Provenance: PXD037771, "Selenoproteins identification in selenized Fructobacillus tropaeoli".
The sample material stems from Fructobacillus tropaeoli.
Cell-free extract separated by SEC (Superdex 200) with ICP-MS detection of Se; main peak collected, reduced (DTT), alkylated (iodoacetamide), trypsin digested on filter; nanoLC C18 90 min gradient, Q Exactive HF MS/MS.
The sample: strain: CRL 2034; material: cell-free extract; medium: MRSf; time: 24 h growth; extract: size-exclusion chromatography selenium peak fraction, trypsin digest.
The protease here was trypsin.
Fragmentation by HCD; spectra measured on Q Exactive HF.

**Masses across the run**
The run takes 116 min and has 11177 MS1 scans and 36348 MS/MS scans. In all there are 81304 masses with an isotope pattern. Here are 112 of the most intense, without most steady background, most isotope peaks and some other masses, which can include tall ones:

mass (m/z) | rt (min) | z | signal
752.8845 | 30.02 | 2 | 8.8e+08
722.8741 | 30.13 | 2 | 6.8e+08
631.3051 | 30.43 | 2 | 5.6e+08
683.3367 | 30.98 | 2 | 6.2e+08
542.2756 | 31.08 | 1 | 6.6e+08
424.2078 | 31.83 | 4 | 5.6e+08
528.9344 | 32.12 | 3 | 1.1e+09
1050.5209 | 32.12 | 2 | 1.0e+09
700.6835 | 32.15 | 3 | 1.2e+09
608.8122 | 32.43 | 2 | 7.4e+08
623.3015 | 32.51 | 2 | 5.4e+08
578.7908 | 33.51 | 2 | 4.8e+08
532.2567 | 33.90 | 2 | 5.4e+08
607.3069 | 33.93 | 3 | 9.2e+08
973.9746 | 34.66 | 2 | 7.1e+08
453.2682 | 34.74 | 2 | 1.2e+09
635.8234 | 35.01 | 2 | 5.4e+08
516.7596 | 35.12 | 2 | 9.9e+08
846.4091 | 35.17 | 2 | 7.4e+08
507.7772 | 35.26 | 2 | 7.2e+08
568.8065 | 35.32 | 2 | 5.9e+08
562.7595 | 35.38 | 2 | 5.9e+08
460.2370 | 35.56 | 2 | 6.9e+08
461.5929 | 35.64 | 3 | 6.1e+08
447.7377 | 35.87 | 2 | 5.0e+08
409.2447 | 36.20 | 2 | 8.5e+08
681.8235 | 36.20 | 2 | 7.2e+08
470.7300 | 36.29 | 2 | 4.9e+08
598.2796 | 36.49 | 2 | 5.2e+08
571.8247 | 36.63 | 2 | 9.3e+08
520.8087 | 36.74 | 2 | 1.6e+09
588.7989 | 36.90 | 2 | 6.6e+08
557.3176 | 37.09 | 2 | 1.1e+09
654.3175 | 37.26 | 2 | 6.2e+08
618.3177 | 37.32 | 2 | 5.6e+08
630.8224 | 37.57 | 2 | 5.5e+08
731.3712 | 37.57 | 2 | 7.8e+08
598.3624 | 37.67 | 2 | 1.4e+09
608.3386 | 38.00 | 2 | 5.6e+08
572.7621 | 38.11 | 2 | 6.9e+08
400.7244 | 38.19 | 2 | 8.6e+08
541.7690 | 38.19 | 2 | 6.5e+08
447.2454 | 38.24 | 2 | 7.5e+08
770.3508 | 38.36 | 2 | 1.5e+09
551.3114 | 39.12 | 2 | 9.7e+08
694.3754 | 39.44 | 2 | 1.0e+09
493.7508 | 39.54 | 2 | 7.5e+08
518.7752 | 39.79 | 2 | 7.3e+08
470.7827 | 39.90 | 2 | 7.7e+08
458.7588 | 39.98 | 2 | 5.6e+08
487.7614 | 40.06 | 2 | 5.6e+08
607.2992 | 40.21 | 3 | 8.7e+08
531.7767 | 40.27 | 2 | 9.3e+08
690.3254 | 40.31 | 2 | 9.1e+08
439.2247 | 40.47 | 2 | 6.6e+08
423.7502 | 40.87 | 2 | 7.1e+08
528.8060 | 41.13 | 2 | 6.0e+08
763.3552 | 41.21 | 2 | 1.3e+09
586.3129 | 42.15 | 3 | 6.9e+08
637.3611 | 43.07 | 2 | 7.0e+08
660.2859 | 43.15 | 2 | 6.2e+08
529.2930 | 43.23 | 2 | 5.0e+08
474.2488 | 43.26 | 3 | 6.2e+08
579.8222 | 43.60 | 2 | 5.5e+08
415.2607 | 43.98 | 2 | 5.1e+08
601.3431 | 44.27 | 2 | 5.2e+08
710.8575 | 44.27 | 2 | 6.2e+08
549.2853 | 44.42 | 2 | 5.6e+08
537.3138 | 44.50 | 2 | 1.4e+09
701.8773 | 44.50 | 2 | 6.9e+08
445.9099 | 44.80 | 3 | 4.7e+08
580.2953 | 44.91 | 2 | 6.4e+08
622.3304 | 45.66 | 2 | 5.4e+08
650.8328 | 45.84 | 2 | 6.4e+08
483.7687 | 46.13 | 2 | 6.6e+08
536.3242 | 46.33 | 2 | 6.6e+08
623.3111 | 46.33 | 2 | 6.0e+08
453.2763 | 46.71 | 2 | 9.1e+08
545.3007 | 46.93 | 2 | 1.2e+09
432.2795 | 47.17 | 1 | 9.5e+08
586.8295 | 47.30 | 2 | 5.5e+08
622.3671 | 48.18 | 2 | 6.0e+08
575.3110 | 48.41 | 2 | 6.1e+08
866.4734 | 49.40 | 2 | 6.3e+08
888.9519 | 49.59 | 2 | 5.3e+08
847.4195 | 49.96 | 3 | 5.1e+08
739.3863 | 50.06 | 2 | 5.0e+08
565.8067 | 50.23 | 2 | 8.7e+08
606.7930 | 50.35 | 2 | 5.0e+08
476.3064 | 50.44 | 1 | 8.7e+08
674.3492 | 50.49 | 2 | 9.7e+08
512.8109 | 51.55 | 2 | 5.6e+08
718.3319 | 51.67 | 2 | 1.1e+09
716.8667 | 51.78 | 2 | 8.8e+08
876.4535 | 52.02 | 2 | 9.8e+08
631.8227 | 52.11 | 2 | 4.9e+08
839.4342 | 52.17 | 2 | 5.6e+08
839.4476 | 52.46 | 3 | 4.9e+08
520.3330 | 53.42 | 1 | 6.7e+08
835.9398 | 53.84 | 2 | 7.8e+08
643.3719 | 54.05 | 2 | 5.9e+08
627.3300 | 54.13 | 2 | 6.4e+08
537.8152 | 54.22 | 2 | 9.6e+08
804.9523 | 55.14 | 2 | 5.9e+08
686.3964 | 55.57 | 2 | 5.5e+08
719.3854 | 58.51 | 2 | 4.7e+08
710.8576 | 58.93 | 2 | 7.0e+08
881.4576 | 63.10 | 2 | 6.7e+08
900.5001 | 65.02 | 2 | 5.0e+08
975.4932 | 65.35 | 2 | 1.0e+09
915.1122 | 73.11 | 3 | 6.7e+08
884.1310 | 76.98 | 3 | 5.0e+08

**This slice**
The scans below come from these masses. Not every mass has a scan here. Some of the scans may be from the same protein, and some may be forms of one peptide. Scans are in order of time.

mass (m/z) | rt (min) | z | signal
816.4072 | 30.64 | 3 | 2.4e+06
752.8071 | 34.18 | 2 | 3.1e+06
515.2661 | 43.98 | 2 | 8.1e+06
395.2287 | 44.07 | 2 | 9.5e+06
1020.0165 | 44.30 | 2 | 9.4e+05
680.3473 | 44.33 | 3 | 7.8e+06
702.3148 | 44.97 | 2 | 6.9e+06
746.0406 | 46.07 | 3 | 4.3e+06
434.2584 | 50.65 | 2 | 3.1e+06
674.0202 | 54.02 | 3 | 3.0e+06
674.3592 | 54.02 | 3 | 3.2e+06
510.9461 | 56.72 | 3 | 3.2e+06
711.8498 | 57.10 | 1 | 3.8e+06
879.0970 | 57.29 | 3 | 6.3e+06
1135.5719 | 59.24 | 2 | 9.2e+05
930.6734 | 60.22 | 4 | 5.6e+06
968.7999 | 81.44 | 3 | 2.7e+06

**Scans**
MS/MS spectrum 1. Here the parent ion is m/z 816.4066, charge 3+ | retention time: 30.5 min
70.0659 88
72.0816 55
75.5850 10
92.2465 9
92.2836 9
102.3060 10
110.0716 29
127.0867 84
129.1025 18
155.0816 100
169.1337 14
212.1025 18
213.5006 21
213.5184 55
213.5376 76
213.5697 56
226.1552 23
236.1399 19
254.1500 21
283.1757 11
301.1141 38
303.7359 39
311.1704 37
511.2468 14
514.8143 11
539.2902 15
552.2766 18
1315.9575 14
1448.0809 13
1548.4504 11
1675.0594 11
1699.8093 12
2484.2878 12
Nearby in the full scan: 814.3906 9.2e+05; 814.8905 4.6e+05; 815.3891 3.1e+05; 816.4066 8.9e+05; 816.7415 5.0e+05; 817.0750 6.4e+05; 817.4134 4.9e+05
Ion assignments: -
Candidates: unknown

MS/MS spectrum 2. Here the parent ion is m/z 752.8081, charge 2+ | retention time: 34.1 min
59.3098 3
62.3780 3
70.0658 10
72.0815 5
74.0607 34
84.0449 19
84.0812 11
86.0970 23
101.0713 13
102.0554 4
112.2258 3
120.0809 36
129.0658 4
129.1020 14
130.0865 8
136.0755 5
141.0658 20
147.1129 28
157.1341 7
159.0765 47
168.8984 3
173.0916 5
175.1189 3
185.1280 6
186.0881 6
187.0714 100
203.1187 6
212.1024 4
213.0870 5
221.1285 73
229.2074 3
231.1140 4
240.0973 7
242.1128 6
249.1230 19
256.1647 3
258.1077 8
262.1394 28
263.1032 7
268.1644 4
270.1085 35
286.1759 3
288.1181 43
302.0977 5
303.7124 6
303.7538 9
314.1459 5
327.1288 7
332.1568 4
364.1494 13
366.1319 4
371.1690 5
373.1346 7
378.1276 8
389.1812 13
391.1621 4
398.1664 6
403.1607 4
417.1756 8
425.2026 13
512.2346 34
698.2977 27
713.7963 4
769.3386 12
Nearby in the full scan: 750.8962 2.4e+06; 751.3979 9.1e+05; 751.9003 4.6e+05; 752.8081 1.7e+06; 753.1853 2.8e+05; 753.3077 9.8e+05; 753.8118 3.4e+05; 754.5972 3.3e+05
Ion assignments:
74.0607  imm. T
84.0449  imm. E-18
84.0812  imm. K-17
101.0713  internal AG-28
102.0554  imm. E
120.0809  imm. F
129.0658  internal AG
129.1020  y1-18
130.0865  y1-17
136.0755  imm. Y
147.1129  y1
159.0765  a2
187.0714  b2
221.1285  internal TF-28
231.1140  internal TF-18
249.1230  internal TF
258.1077  internal DAA
262.1394  y2
263.1032  internal FD
270.1085  b3-18
288.1181  b3
302.0977  internal DDA
364.1494  internal TFD
366.1319  internal SYD
373.1346  internal DDAA
378.1276  internal FDD
417.1756  b4-18
425.2026  y3
512.2346  y4
698.2977  y6
769.3386  y7
Candidates:
  GETFDDAAGESYDK: 0.99
Protein: tRNA N6-adenosine threonylcarbamoyltransferase (tsaD, A0ABN9YR07)

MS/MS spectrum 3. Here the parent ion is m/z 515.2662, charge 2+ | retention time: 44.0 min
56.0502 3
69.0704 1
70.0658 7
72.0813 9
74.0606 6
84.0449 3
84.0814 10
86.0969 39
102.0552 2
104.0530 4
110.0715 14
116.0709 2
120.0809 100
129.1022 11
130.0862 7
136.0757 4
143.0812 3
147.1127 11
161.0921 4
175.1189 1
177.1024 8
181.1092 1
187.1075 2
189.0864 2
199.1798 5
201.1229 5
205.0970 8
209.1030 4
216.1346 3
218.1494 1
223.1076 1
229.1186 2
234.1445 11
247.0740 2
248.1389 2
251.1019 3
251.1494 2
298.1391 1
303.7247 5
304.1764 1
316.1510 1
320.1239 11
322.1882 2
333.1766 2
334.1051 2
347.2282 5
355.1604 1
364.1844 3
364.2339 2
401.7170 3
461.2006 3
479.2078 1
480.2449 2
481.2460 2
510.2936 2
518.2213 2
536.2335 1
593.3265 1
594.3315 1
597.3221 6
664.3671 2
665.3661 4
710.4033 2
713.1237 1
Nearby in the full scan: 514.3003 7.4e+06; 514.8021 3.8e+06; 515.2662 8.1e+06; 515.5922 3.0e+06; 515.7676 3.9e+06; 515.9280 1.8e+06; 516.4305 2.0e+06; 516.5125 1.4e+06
Ion assignments:
84.0814  imm. K-17
86.0969  imm. L/I
120.0809  imm. F
129.1022  y1-18
130.0862  y1-17
136.0757  imm. Y
147.1127  y1
177.1024  a2
201.1229  internal IS
205.0970  b2
216.1346  y2-18
223.1076  internal SY-28
229.1186  internal DI
234.1445  y2
251.1019  internal SY
298.1391  internal DIS-18
316.1510  internal DIS
320.1239  b3
347.2282  y3
364.1844  internal ISY
510.2936  y4
597.3221  y5
710.4033  y6
Candidates:
  FGDISYISK: 0.99
Protein: UPF0298 family (YlbG) (R53137_KAKDMLNK_00451, A0ABN9YMP7)
Likely co-fragmented peptide: LLHAIFGEK (2+, m/z 514.30): y3 333.1766, b3 364.2339, y4 480.2449, y5 593.3265, y6 664.3671

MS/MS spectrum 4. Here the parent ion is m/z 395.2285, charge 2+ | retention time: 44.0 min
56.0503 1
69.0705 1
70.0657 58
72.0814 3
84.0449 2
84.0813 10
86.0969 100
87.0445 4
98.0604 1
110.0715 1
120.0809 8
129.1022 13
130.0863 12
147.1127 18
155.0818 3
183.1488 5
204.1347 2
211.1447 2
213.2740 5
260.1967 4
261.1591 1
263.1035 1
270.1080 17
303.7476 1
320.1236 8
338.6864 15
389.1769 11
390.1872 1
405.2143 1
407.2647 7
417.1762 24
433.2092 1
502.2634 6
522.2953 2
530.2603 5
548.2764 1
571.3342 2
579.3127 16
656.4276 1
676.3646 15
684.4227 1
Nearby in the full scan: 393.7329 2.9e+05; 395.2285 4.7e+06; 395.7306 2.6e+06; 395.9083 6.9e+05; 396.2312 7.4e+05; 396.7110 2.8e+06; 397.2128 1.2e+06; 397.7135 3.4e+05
Ion assignments:
70.0657  imm. P
84.0813  imm. K-17
86.0969  imm. L/I
120.0809  imm. F
129.1022  y1-18
130.0863  y1-17
147.1127  y1
155.0818  internal PG
183.1488  a2
211.1447  b2
260.1967  y2
261.1591  internal FI
263.1035  internal DF
270.1080  internal PGD
320.1236  internal GDF
338.6864  y6(2+)
407.2647  y3
417.1762  internal PGDF
433.2092  internal GDFI
502.2634  a5
522.2953  y4
530.2603  b5
579.3127  y5
676.3646  y6
Candidates:
  LPGDFIK: 0.99
Protein: Pseudouridine synthase (FTRO_0030230, A0A3F3HEW0)

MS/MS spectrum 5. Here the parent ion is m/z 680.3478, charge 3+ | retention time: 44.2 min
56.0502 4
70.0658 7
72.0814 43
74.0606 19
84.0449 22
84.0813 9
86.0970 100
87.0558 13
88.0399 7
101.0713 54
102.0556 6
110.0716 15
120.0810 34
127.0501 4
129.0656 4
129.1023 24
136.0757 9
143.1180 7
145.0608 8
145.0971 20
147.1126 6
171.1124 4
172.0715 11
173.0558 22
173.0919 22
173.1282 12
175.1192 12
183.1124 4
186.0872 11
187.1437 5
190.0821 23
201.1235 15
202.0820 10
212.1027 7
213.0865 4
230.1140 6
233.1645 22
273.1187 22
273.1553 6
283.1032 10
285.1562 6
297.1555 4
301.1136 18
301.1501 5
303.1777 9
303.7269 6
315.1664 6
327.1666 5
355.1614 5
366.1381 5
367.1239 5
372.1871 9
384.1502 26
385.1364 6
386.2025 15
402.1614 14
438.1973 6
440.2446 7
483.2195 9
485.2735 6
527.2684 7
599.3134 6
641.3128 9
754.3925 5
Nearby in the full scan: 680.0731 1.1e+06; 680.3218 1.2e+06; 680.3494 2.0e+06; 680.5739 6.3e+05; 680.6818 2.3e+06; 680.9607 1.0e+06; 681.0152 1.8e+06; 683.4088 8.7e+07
Ion assignments:
72.0814  imm. V
74.0606  imm. T
84.0449  imm. Q-17
86.0970  imm. L/I
87.0558  imm. N
88.0399  a1
101.0713  imm. Q
110.0716  imm. H
143.1180  internal AV-28
145.0608  a2
145.0971  internal AT-28
171.1124  internal AV
173.0558  b2
173.0919  internal AT
173.1282  internal TV-28
175.1192  y1
183.1124  internal TV-18
186.0872  internal GQ
201.1235  internal TV
202.0820  internal SN
212.1027  internal QT-18
230.1140  internal QT
273.1187  a3
283.1032  b3-18
285.1562  internal NAV
297.1555  internal LSN-18
301.1136  b3
301.1501  internal ATQ
303.1777  y2
315.1664  internal LSN
372.1871  internal SNAV
384.1502  b4-18
385.1364  b4-17
386.2025  internal GQTV
402.1614  b4
483.2195  b5-18
527.2684  y4
641.3128  y5
754.3925  y6
Candidates:
  DGQTVLSNAVATQINSHQR: 0.99
Protein: tRNA N6-adenosine threonylcarbamoyltransferase (tsaD, A0ABN9YR07)

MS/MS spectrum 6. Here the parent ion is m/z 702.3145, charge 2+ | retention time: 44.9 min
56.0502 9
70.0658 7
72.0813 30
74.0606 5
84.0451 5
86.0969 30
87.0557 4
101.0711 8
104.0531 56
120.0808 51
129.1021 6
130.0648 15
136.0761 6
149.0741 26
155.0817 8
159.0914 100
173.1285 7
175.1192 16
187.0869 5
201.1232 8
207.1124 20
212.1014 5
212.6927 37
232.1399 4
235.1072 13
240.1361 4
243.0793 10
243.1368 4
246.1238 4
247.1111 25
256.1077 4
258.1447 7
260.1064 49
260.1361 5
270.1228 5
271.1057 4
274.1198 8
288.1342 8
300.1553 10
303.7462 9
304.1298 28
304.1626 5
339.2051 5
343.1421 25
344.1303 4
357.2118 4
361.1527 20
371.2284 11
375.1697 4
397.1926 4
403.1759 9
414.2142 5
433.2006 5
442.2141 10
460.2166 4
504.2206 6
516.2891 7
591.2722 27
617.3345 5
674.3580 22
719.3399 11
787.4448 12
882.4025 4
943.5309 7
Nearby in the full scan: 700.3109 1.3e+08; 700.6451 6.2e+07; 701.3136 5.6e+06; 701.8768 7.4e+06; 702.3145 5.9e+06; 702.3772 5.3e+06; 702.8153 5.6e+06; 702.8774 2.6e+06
Ion assignments:
74.0606  imm. T
84.0451  imm. E-18
101.0711  imm. Q
120.0808  imm. F
136.0761  imm. Y
159.0914  imm. W
175.1192  y1
207.1124  a2
235.1072  b2
304.1626  y2
375.1697  internal SWT
403.1759  b3-18
433.2006  y3
504.2206  b4-18
591.2722  y5
719.3399  y6
882.4025  y7
Candidates:
  FSWTYQGTEER: 0.99
Protein: Pseudouridine synthase (FTRO_0030230, A0A3F3HEW0)
Likely co-fragmented peptide: MQTVGVIGTGNIGR (2+, m/z 701.88): y2 232.1399, b2 260.1064, b3 361.1527, y5 516.2891, y6 617.3345, y7 674.3580, y8 787.4448, y10 943.5309

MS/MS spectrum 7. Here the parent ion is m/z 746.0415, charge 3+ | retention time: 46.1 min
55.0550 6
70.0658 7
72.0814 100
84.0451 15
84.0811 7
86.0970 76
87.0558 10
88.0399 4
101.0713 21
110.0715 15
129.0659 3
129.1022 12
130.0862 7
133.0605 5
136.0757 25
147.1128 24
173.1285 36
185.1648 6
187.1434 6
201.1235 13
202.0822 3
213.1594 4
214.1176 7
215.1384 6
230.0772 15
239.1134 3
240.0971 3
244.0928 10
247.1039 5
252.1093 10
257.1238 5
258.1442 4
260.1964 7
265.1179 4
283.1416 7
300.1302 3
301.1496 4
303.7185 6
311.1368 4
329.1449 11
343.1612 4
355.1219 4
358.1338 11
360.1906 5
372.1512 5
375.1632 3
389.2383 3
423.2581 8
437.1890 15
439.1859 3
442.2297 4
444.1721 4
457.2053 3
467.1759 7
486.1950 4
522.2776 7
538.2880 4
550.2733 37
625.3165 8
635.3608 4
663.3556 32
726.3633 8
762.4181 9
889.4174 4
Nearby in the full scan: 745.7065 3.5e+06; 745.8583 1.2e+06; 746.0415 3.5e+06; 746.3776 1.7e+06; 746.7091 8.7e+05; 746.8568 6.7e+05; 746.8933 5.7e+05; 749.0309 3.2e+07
Ion assignments:
72.0814  imm. V
84.0451  imm. Q-17
84.0811  imm. K-17
86.0970  imm. L/I
87.0558  imm. N
88.0399  imm. D
101.0713  imm. Q
110.0715  imm. H
129.0659  internal GA
129.1022  y1-18
130.0862  y1-17
136.0757  imm. Y
147.1128  y1
185.1648  internal LV-28
202.0822  internal ND-28
213.1594  internal LV
214.1176  internal VN
230.0772  internal ND
244.0928  internal DQ
252.1093  b2
257.1238  internal QQ
260.1964  y2
265.1179  internal YT
300.1302  internal NGGA
329.1449  internal VND
358.1338  internal NDQ
372.1512  internal DQQ
423.2581  y3
437.1890  b5
442.2297  internal LVND
457.2053  internal VNDQ
467.1759  internal YTSD
486.1950  internal NDQQ
522.2776  a6
538.2880  y4
550.2733  b6
625.3165  y5
635.3608  a7
663.3556  b7
726.3633  y6
762.4181  b8
889.4174  y7
Candidates:
  HNGGAILVNDQQVYTSDYIK picked at isotope +1: 0.98
Protein: Pseudouridine synthase (FTRO_0030230, A0A3F3HEW0)

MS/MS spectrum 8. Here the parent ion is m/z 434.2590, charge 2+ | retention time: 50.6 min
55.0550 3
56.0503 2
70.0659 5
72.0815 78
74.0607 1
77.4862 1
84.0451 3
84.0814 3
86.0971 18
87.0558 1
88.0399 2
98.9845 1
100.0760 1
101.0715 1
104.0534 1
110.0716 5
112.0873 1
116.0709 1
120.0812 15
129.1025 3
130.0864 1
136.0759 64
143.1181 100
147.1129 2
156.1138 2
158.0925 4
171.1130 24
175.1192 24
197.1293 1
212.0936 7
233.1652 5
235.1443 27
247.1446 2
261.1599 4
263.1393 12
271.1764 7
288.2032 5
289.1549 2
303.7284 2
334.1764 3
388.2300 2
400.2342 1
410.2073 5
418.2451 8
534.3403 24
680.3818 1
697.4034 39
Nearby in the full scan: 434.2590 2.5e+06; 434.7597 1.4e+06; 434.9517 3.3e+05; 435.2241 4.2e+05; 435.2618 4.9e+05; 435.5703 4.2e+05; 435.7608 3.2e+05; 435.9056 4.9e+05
Ion assignments:
72.0815  imm. V
86.0971  imm. L/I
112.0873  imm. R-17
120.0812  imm. F
136.0759  imm. Y
143.1181  a2
158.0925  y1-17
171.1130  b2
175.1192  y1
233.1652  internal FL-28
235.1443  internal VY-28
247.1446  internal VF
261.1599  internal FL
263.1393  internal VY
271.1764  y2-17
288.2032  y2
334.1764  b3
410.2073  internal YVF
418.2451  y3-17
534.3403  y4
680.3818  y5-17
697.4034  y5
Candidates:
  AVYVFLR: 0.95
Protein: UPF0298 family (YlbG) (R53137_KAKDMLNK_00451, A0ABN9YMP7)

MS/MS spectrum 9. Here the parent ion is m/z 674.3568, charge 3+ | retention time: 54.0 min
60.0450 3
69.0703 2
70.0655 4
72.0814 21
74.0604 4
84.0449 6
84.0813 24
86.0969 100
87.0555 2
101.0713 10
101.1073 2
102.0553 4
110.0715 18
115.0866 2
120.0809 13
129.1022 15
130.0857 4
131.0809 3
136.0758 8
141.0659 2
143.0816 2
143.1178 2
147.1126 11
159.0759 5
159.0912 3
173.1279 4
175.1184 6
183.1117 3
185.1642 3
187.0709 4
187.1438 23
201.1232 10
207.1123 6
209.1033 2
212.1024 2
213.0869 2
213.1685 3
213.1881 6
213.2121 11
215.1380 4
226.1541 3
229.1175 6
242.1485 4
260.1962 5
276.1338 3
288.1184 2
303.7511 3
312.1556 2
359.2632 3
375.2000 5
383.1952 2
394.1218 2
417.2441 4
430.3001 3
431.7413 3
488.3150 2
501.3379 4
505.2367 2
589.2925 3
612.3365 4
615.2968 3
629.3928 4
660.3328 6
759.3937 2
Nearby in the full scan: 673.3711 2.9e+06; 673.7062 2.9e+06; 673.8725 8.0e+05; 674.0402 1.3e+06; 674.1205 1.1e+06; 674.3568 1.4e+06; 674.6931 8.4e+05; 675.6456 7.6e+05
Ion assignments:
60.0450  imm. S
72.0814  imm. V
74.0604  y1(2+)
84.0449  imm. E-18
84.0813  imm. K-17
86.0969  imm. L/I
101.0713  imm. Q
101.1073  imm. K
102.0553  imm. E
115.0866  internal AA-28
120.0809  imm. F
129.1022  y1-18
130.0857  y1-17
143.0816  internal AA
147.1126  y1
159.0759  a2
187.0709  b2
187.1438  internal TI-28
201.1232  internal DL-28
215.1380  internal TI
229.1175  internal DL
242.1485  internal AAV
260.1962  y2
276.1338  internal FQ
288.1184  b3
359.2632  y3
383.1952  b4-18
430.3001  y4
501.3379  y5
629.3928  y6
Candidates:
  GETIKEEDLAASFQAAVIK picked at isotope +1: 0.85
Protein: tRNA N6-adenosine threonylcarbamoyltransferase (tsaD, A0ABN9YR07)

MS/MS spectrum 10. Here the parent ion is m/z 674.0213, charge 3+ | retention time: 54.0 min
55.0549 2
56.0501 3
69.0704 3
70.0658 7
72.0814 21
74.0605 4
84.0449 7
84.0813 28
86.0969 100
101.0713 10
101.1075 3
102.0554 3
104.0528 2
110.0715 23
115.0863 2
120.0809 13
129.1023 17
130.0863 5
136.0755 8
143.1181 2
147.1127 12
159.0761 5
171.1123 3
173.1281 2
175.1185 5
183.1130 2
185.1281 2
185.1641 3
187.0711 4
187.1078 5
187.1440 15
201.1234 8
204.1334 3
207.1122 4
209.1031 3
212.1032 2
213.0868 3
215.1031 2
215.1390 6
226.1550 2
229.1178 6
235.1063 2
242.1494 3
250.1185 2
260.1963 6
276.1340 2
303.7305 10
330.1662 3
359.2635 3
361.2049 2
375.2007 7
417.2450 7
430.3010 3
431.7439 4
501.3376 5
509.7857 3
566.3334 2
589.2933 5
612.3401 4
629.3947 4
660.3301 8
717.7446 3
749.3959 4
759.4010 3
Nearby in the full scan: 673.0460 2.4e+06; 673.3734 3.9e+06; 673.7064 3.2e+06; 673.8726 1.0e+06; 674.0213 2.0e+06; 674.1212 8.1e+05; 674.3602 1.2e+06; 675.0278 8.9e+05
Ion assignments:
72.0814  imm. V
74.0605  y1(2+)
84.0449  imm. E-18
84.0813  imm. K-17
86.0969  imm. L/I
101.0713  imm. Q
101.1075  imm. K
102.0554  imm. E
120.0809  imm. F
129.1023  y1-18
130.0863  y1-17
143.1181  internal AV-28
147.1127  y1
159.0761  a2
171.1123  internal AV
185.1281  internal LA
187.0711  b2
187.1440  internal TI-28
201.1234  internal DL-28
207.1122  internal SF-28
215.1390  internal TI
229.1178  internal DL
235.1063  internal SF
242.1494  internal AAV
260.1963  y2
276.1340  internal FQ
359.2635  y3
430.3010  y4
501.3376  y5
629.3947  y6
Candidates:
  GETIKEEDLAASFQAAVIK: 0.90
Protein: tRNA N6-adenosine threonylcarbamoyltransferase (tsaD, A0ABN9YR07)

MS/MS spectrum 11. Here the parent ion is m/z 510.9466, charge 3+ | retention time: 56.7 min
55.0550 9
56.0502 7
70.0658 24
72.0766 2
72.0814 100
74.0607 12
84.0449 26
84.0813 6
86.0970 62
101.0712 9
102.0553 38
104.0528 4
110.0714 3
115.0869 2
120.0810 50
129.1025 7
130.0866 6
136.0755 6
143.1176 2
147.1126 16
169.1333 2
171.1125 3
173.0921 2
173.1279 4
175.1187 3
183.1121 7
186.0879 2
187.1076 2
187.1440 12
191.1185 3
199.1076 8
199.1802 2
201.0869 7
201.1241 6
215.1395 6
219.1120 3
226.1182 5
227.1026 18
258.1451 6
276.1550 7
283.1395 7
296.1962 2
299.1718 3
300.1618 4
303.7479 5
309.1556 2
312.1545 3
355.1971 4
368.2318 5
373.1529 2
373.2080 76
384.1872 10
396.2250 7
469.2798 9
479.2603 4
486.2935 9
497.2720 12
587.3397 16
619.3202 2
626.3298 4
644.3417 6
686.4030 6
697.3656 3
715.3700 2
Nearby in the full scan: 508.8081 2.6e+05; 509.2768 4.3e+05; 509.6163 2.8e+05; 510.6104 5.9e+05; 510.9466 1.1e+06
Ion assignments: -
Candidates: not identified

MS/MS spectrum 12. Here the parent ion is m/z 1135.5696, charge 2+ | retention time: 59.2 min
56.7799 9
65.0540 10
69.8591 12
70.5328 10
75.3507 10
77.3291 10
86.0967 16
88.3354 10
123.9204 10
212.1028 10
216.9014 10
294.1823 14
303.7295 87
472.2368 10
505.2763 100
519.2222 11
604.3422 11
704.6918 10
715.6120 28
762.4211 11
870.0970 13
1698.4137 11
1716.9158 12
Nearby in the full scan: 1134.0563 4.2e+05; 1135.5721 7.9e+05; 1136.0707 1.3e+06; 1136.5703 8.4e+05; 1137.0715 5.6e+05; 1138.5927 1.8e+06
Ion assignments:
86.0967  imm. L/I
294.1823  y2
505.2763  y4
519.2222  b6-18
604.3422  y5
Candidates:
  AFSSGSSSLTGVEAISNAVPNFK: 0.60
Protein: Amino acid:H+ symporter family (PotE) (R53137_KAKDMLNK_00764, A0ABN9YVY6), if the peptide is right

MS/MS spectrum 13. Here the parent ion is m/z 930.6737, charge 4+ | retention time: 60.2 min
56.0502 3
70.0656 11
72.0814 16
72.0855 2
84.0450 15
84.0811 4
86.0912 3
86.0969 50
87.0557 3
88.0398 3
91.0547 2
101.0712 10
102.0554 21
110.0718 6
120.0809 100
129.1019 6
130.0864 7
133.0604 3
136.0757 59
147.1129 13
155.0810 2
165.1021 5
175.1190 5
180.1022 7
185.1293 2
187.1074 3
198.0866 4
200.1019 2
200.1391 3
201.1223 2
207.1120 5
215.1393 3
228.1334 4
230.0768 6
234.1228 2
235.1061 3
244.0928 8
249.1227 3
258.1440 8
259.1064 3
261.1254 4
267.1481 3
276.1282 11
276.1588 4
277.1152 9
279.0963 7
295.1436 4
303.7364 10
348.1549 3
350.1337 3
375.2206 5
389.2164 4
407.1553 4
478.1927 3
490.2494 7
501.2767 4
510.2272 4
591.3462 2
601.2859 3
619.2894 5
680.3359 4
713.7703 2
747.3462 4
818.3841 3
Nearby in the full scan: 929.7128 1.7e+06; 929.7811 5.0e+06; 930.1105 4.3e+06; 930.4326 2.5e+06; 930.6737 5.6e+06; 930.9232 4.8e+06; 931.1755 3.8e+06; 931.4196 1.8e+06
Ion assignments:
70.0656  imm. P
72.0814  imm. V
84.0450  imm. E-18
84.0811  imm. K-17
86.0969  imm. L/I
88.0398  imm. D
101.0712  imm. Q
102.0554  imm. E
110.0718  imm. H
120.0809  imm. F
129.1019  y1-18
130.0864  y1-17
136.0757  imm. Y
147.1129  y1
187.1074  b2
200.1019  internal QA
207.1120  internal AY-28
235.1061  internal AY
244.0928  internal DQ
249.1227  internal FE-28
258.1440  y2-18
259.1064  internal FE-18
267.1481  internal FF-28
276.1588  y2
277.1152  internal FE
279.0963  internal YD
295.1436  internal FF
348.1549  internal FEA
350.1337  internal AYD
375.2206  y3
407.1553  internal YDQ
478.1927  internal AYDQ
490.2494  y4
601.2859  y5-18
619.2894  y5
747.3462  y6
818.3841  y7
Candidates:
  VSPRPDIDPDLDDVHDDVFFEAYDQAQEDVEK picked at isotope +1: 0.90
Protein: UPF0298 family (YlbG) (R53137_KAKDMLNK_00451, A0ABN9YMP7)

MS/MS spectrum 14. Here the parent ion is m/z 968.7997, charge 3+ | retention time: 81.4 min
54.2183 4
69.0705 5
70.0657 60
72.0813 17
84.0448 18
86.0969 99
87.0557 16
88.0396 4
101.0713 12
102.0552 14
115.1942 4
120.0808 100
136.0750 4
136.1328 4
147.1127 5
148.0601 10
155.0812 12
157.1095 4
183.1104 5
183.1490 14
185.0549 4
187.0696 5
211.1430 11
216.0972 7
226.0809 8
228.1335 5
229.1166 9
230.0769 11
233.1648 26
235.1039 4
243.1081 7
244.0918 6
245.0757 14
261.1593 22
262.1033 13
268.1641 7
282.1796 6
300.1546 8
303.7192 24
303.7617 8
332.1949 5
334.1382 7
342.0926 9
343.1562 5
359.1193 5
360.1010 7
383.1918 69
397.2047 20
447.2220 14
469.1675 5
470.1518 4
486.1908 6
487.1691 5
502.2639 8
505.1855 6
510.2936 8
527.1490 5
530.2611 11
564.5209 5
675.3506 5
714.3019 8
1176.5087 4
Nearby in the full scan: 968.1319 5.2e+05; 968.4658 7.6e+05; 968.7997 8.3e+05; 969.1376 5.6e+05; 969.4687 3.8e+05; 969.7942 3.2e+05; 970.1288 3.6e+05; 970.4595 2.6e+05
Ion assignments:
70.0657  imm. P
84.0448  imm. E-18
86.0969  imm. L/I
87.0557  imm. N
88.0396  imm. D
101.0713  imm. Q
102.0552  imm. E
120.0808  imm. F
148.0601  y1
155.0812  internal PG
183.1490  internal PL-28
187.0696  internal AD
211.1430  internal PL
216.0972  internal NT
228.1335  internal LN
229.1166  internal DL
230.0769  internal DN
233.1648  a2
243.1081  internal NQ
244.0918  y2-18
245.0757  y2-17
261.1593  b2
262.1033  y2
268.1641  internal PGL
282.1796  internal PLA
300.1546  internal ADL
332.1949  b3
334.1382  internal FAD
359.1193  y3-18
360.1010  y3-17
383.1918  internal PGLD
397.2047  internal PLAD
447.2220  b4
486.1908  internal NQQD
505.1855  y4
510.2936  internal PLADL
530.2611  internal PGLDF
Candidates:
  IFADLDLNTNPGLDFPLADLNQQDNE picked at isotope +2: 0.60
Protein: tRNA N6-adenosine threonylcarbamoyltransferase (tsaD, A0ABN9YR07), if the peptide is right

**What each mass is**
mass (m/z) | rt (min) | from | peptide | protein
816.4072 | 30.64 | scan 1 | unknown | -
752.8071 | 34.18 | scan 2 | GETFDDAAGESYDK | tsaD
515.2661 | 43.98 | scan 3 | FGDISYISK | UPF0298 family (YlbG) (A0ABN9YMP7)
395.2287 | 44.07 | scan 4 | LPGDFIK | Pseudouridine synthase (A0A3F3HEW0)
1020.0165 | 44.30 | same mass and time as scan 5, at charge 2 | DGQTVLSNAVATQINSHQR | tsaD
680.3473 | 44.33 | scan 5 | DGQTVLSNAVATQINSHQR | tsaD
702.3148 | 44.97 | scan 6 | FSWTYQGTEER | Pseudouridine synthase (A0A3F3HEW0)
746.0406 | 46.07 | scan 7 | HNGGAILVNDQQVYTSDYIK picked at isotope +1 | Pseudouridine synthase (A0A3F3HEW0)
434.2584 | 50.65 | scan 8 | AVYVFLR | UPF0298 family (YlbG) (A0ABN9YMP7)
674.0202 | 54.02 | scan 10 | GETIKEEDLAASFQAAVIK | tsaD
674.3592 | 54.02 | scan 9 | GETIKEEDLAASFQAAVIK picked at isotope +1 | tsaD
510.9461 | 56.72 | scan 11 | unknown | -
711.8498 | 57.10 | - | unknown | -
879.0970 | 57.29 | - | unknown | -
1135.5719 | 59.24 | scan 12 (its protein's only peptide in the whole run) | AFSSGSSSLTGVEAISNAVPNFK (uncertain) | Amino acid:H+ symporter family (PotE) (A0ABN9YVY6), if the peptide is right (rests on one peptide)
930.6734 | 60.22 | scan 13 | VSPRPDIDPDLDDVHDDVFFEAYDQAQEDVEK picked at isotope +1 | UPF0298 family (YlbG) (A0ABN9YMP7)
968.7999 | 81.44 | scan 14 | IFADLDLNTNPGLDFPLADLNQQDNE picked at isotope +2 (uncertain) | tsaD, if the peptide is right

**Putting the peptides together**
- Scans 2, 5, 9 and 10: 3 peptides of tRNA N6-adenosine threonylcarbamoyltransferase (tsaD, A0ABN9YR07). These scans cover residues 21-39, 155-168 and 228-246 of its 344 residues. Scan 14 may belong here too.
- Scans 3, 8 and 13: 3 peptides of UPF0298 family (YlbG) (R53137_KAKDMLNK_00451, A0ABN9YMP7). These scans cover residues 9-15, 26-34 and 66-97 of its 171 residues.
- Scans 4, 6 and 7: 3 peptides of Pseudouridine synthase (FTRO_0030230, A0A3F3HEW0). These scans cover residues 3-13, 34-53 and 188-194 of its 301 residues.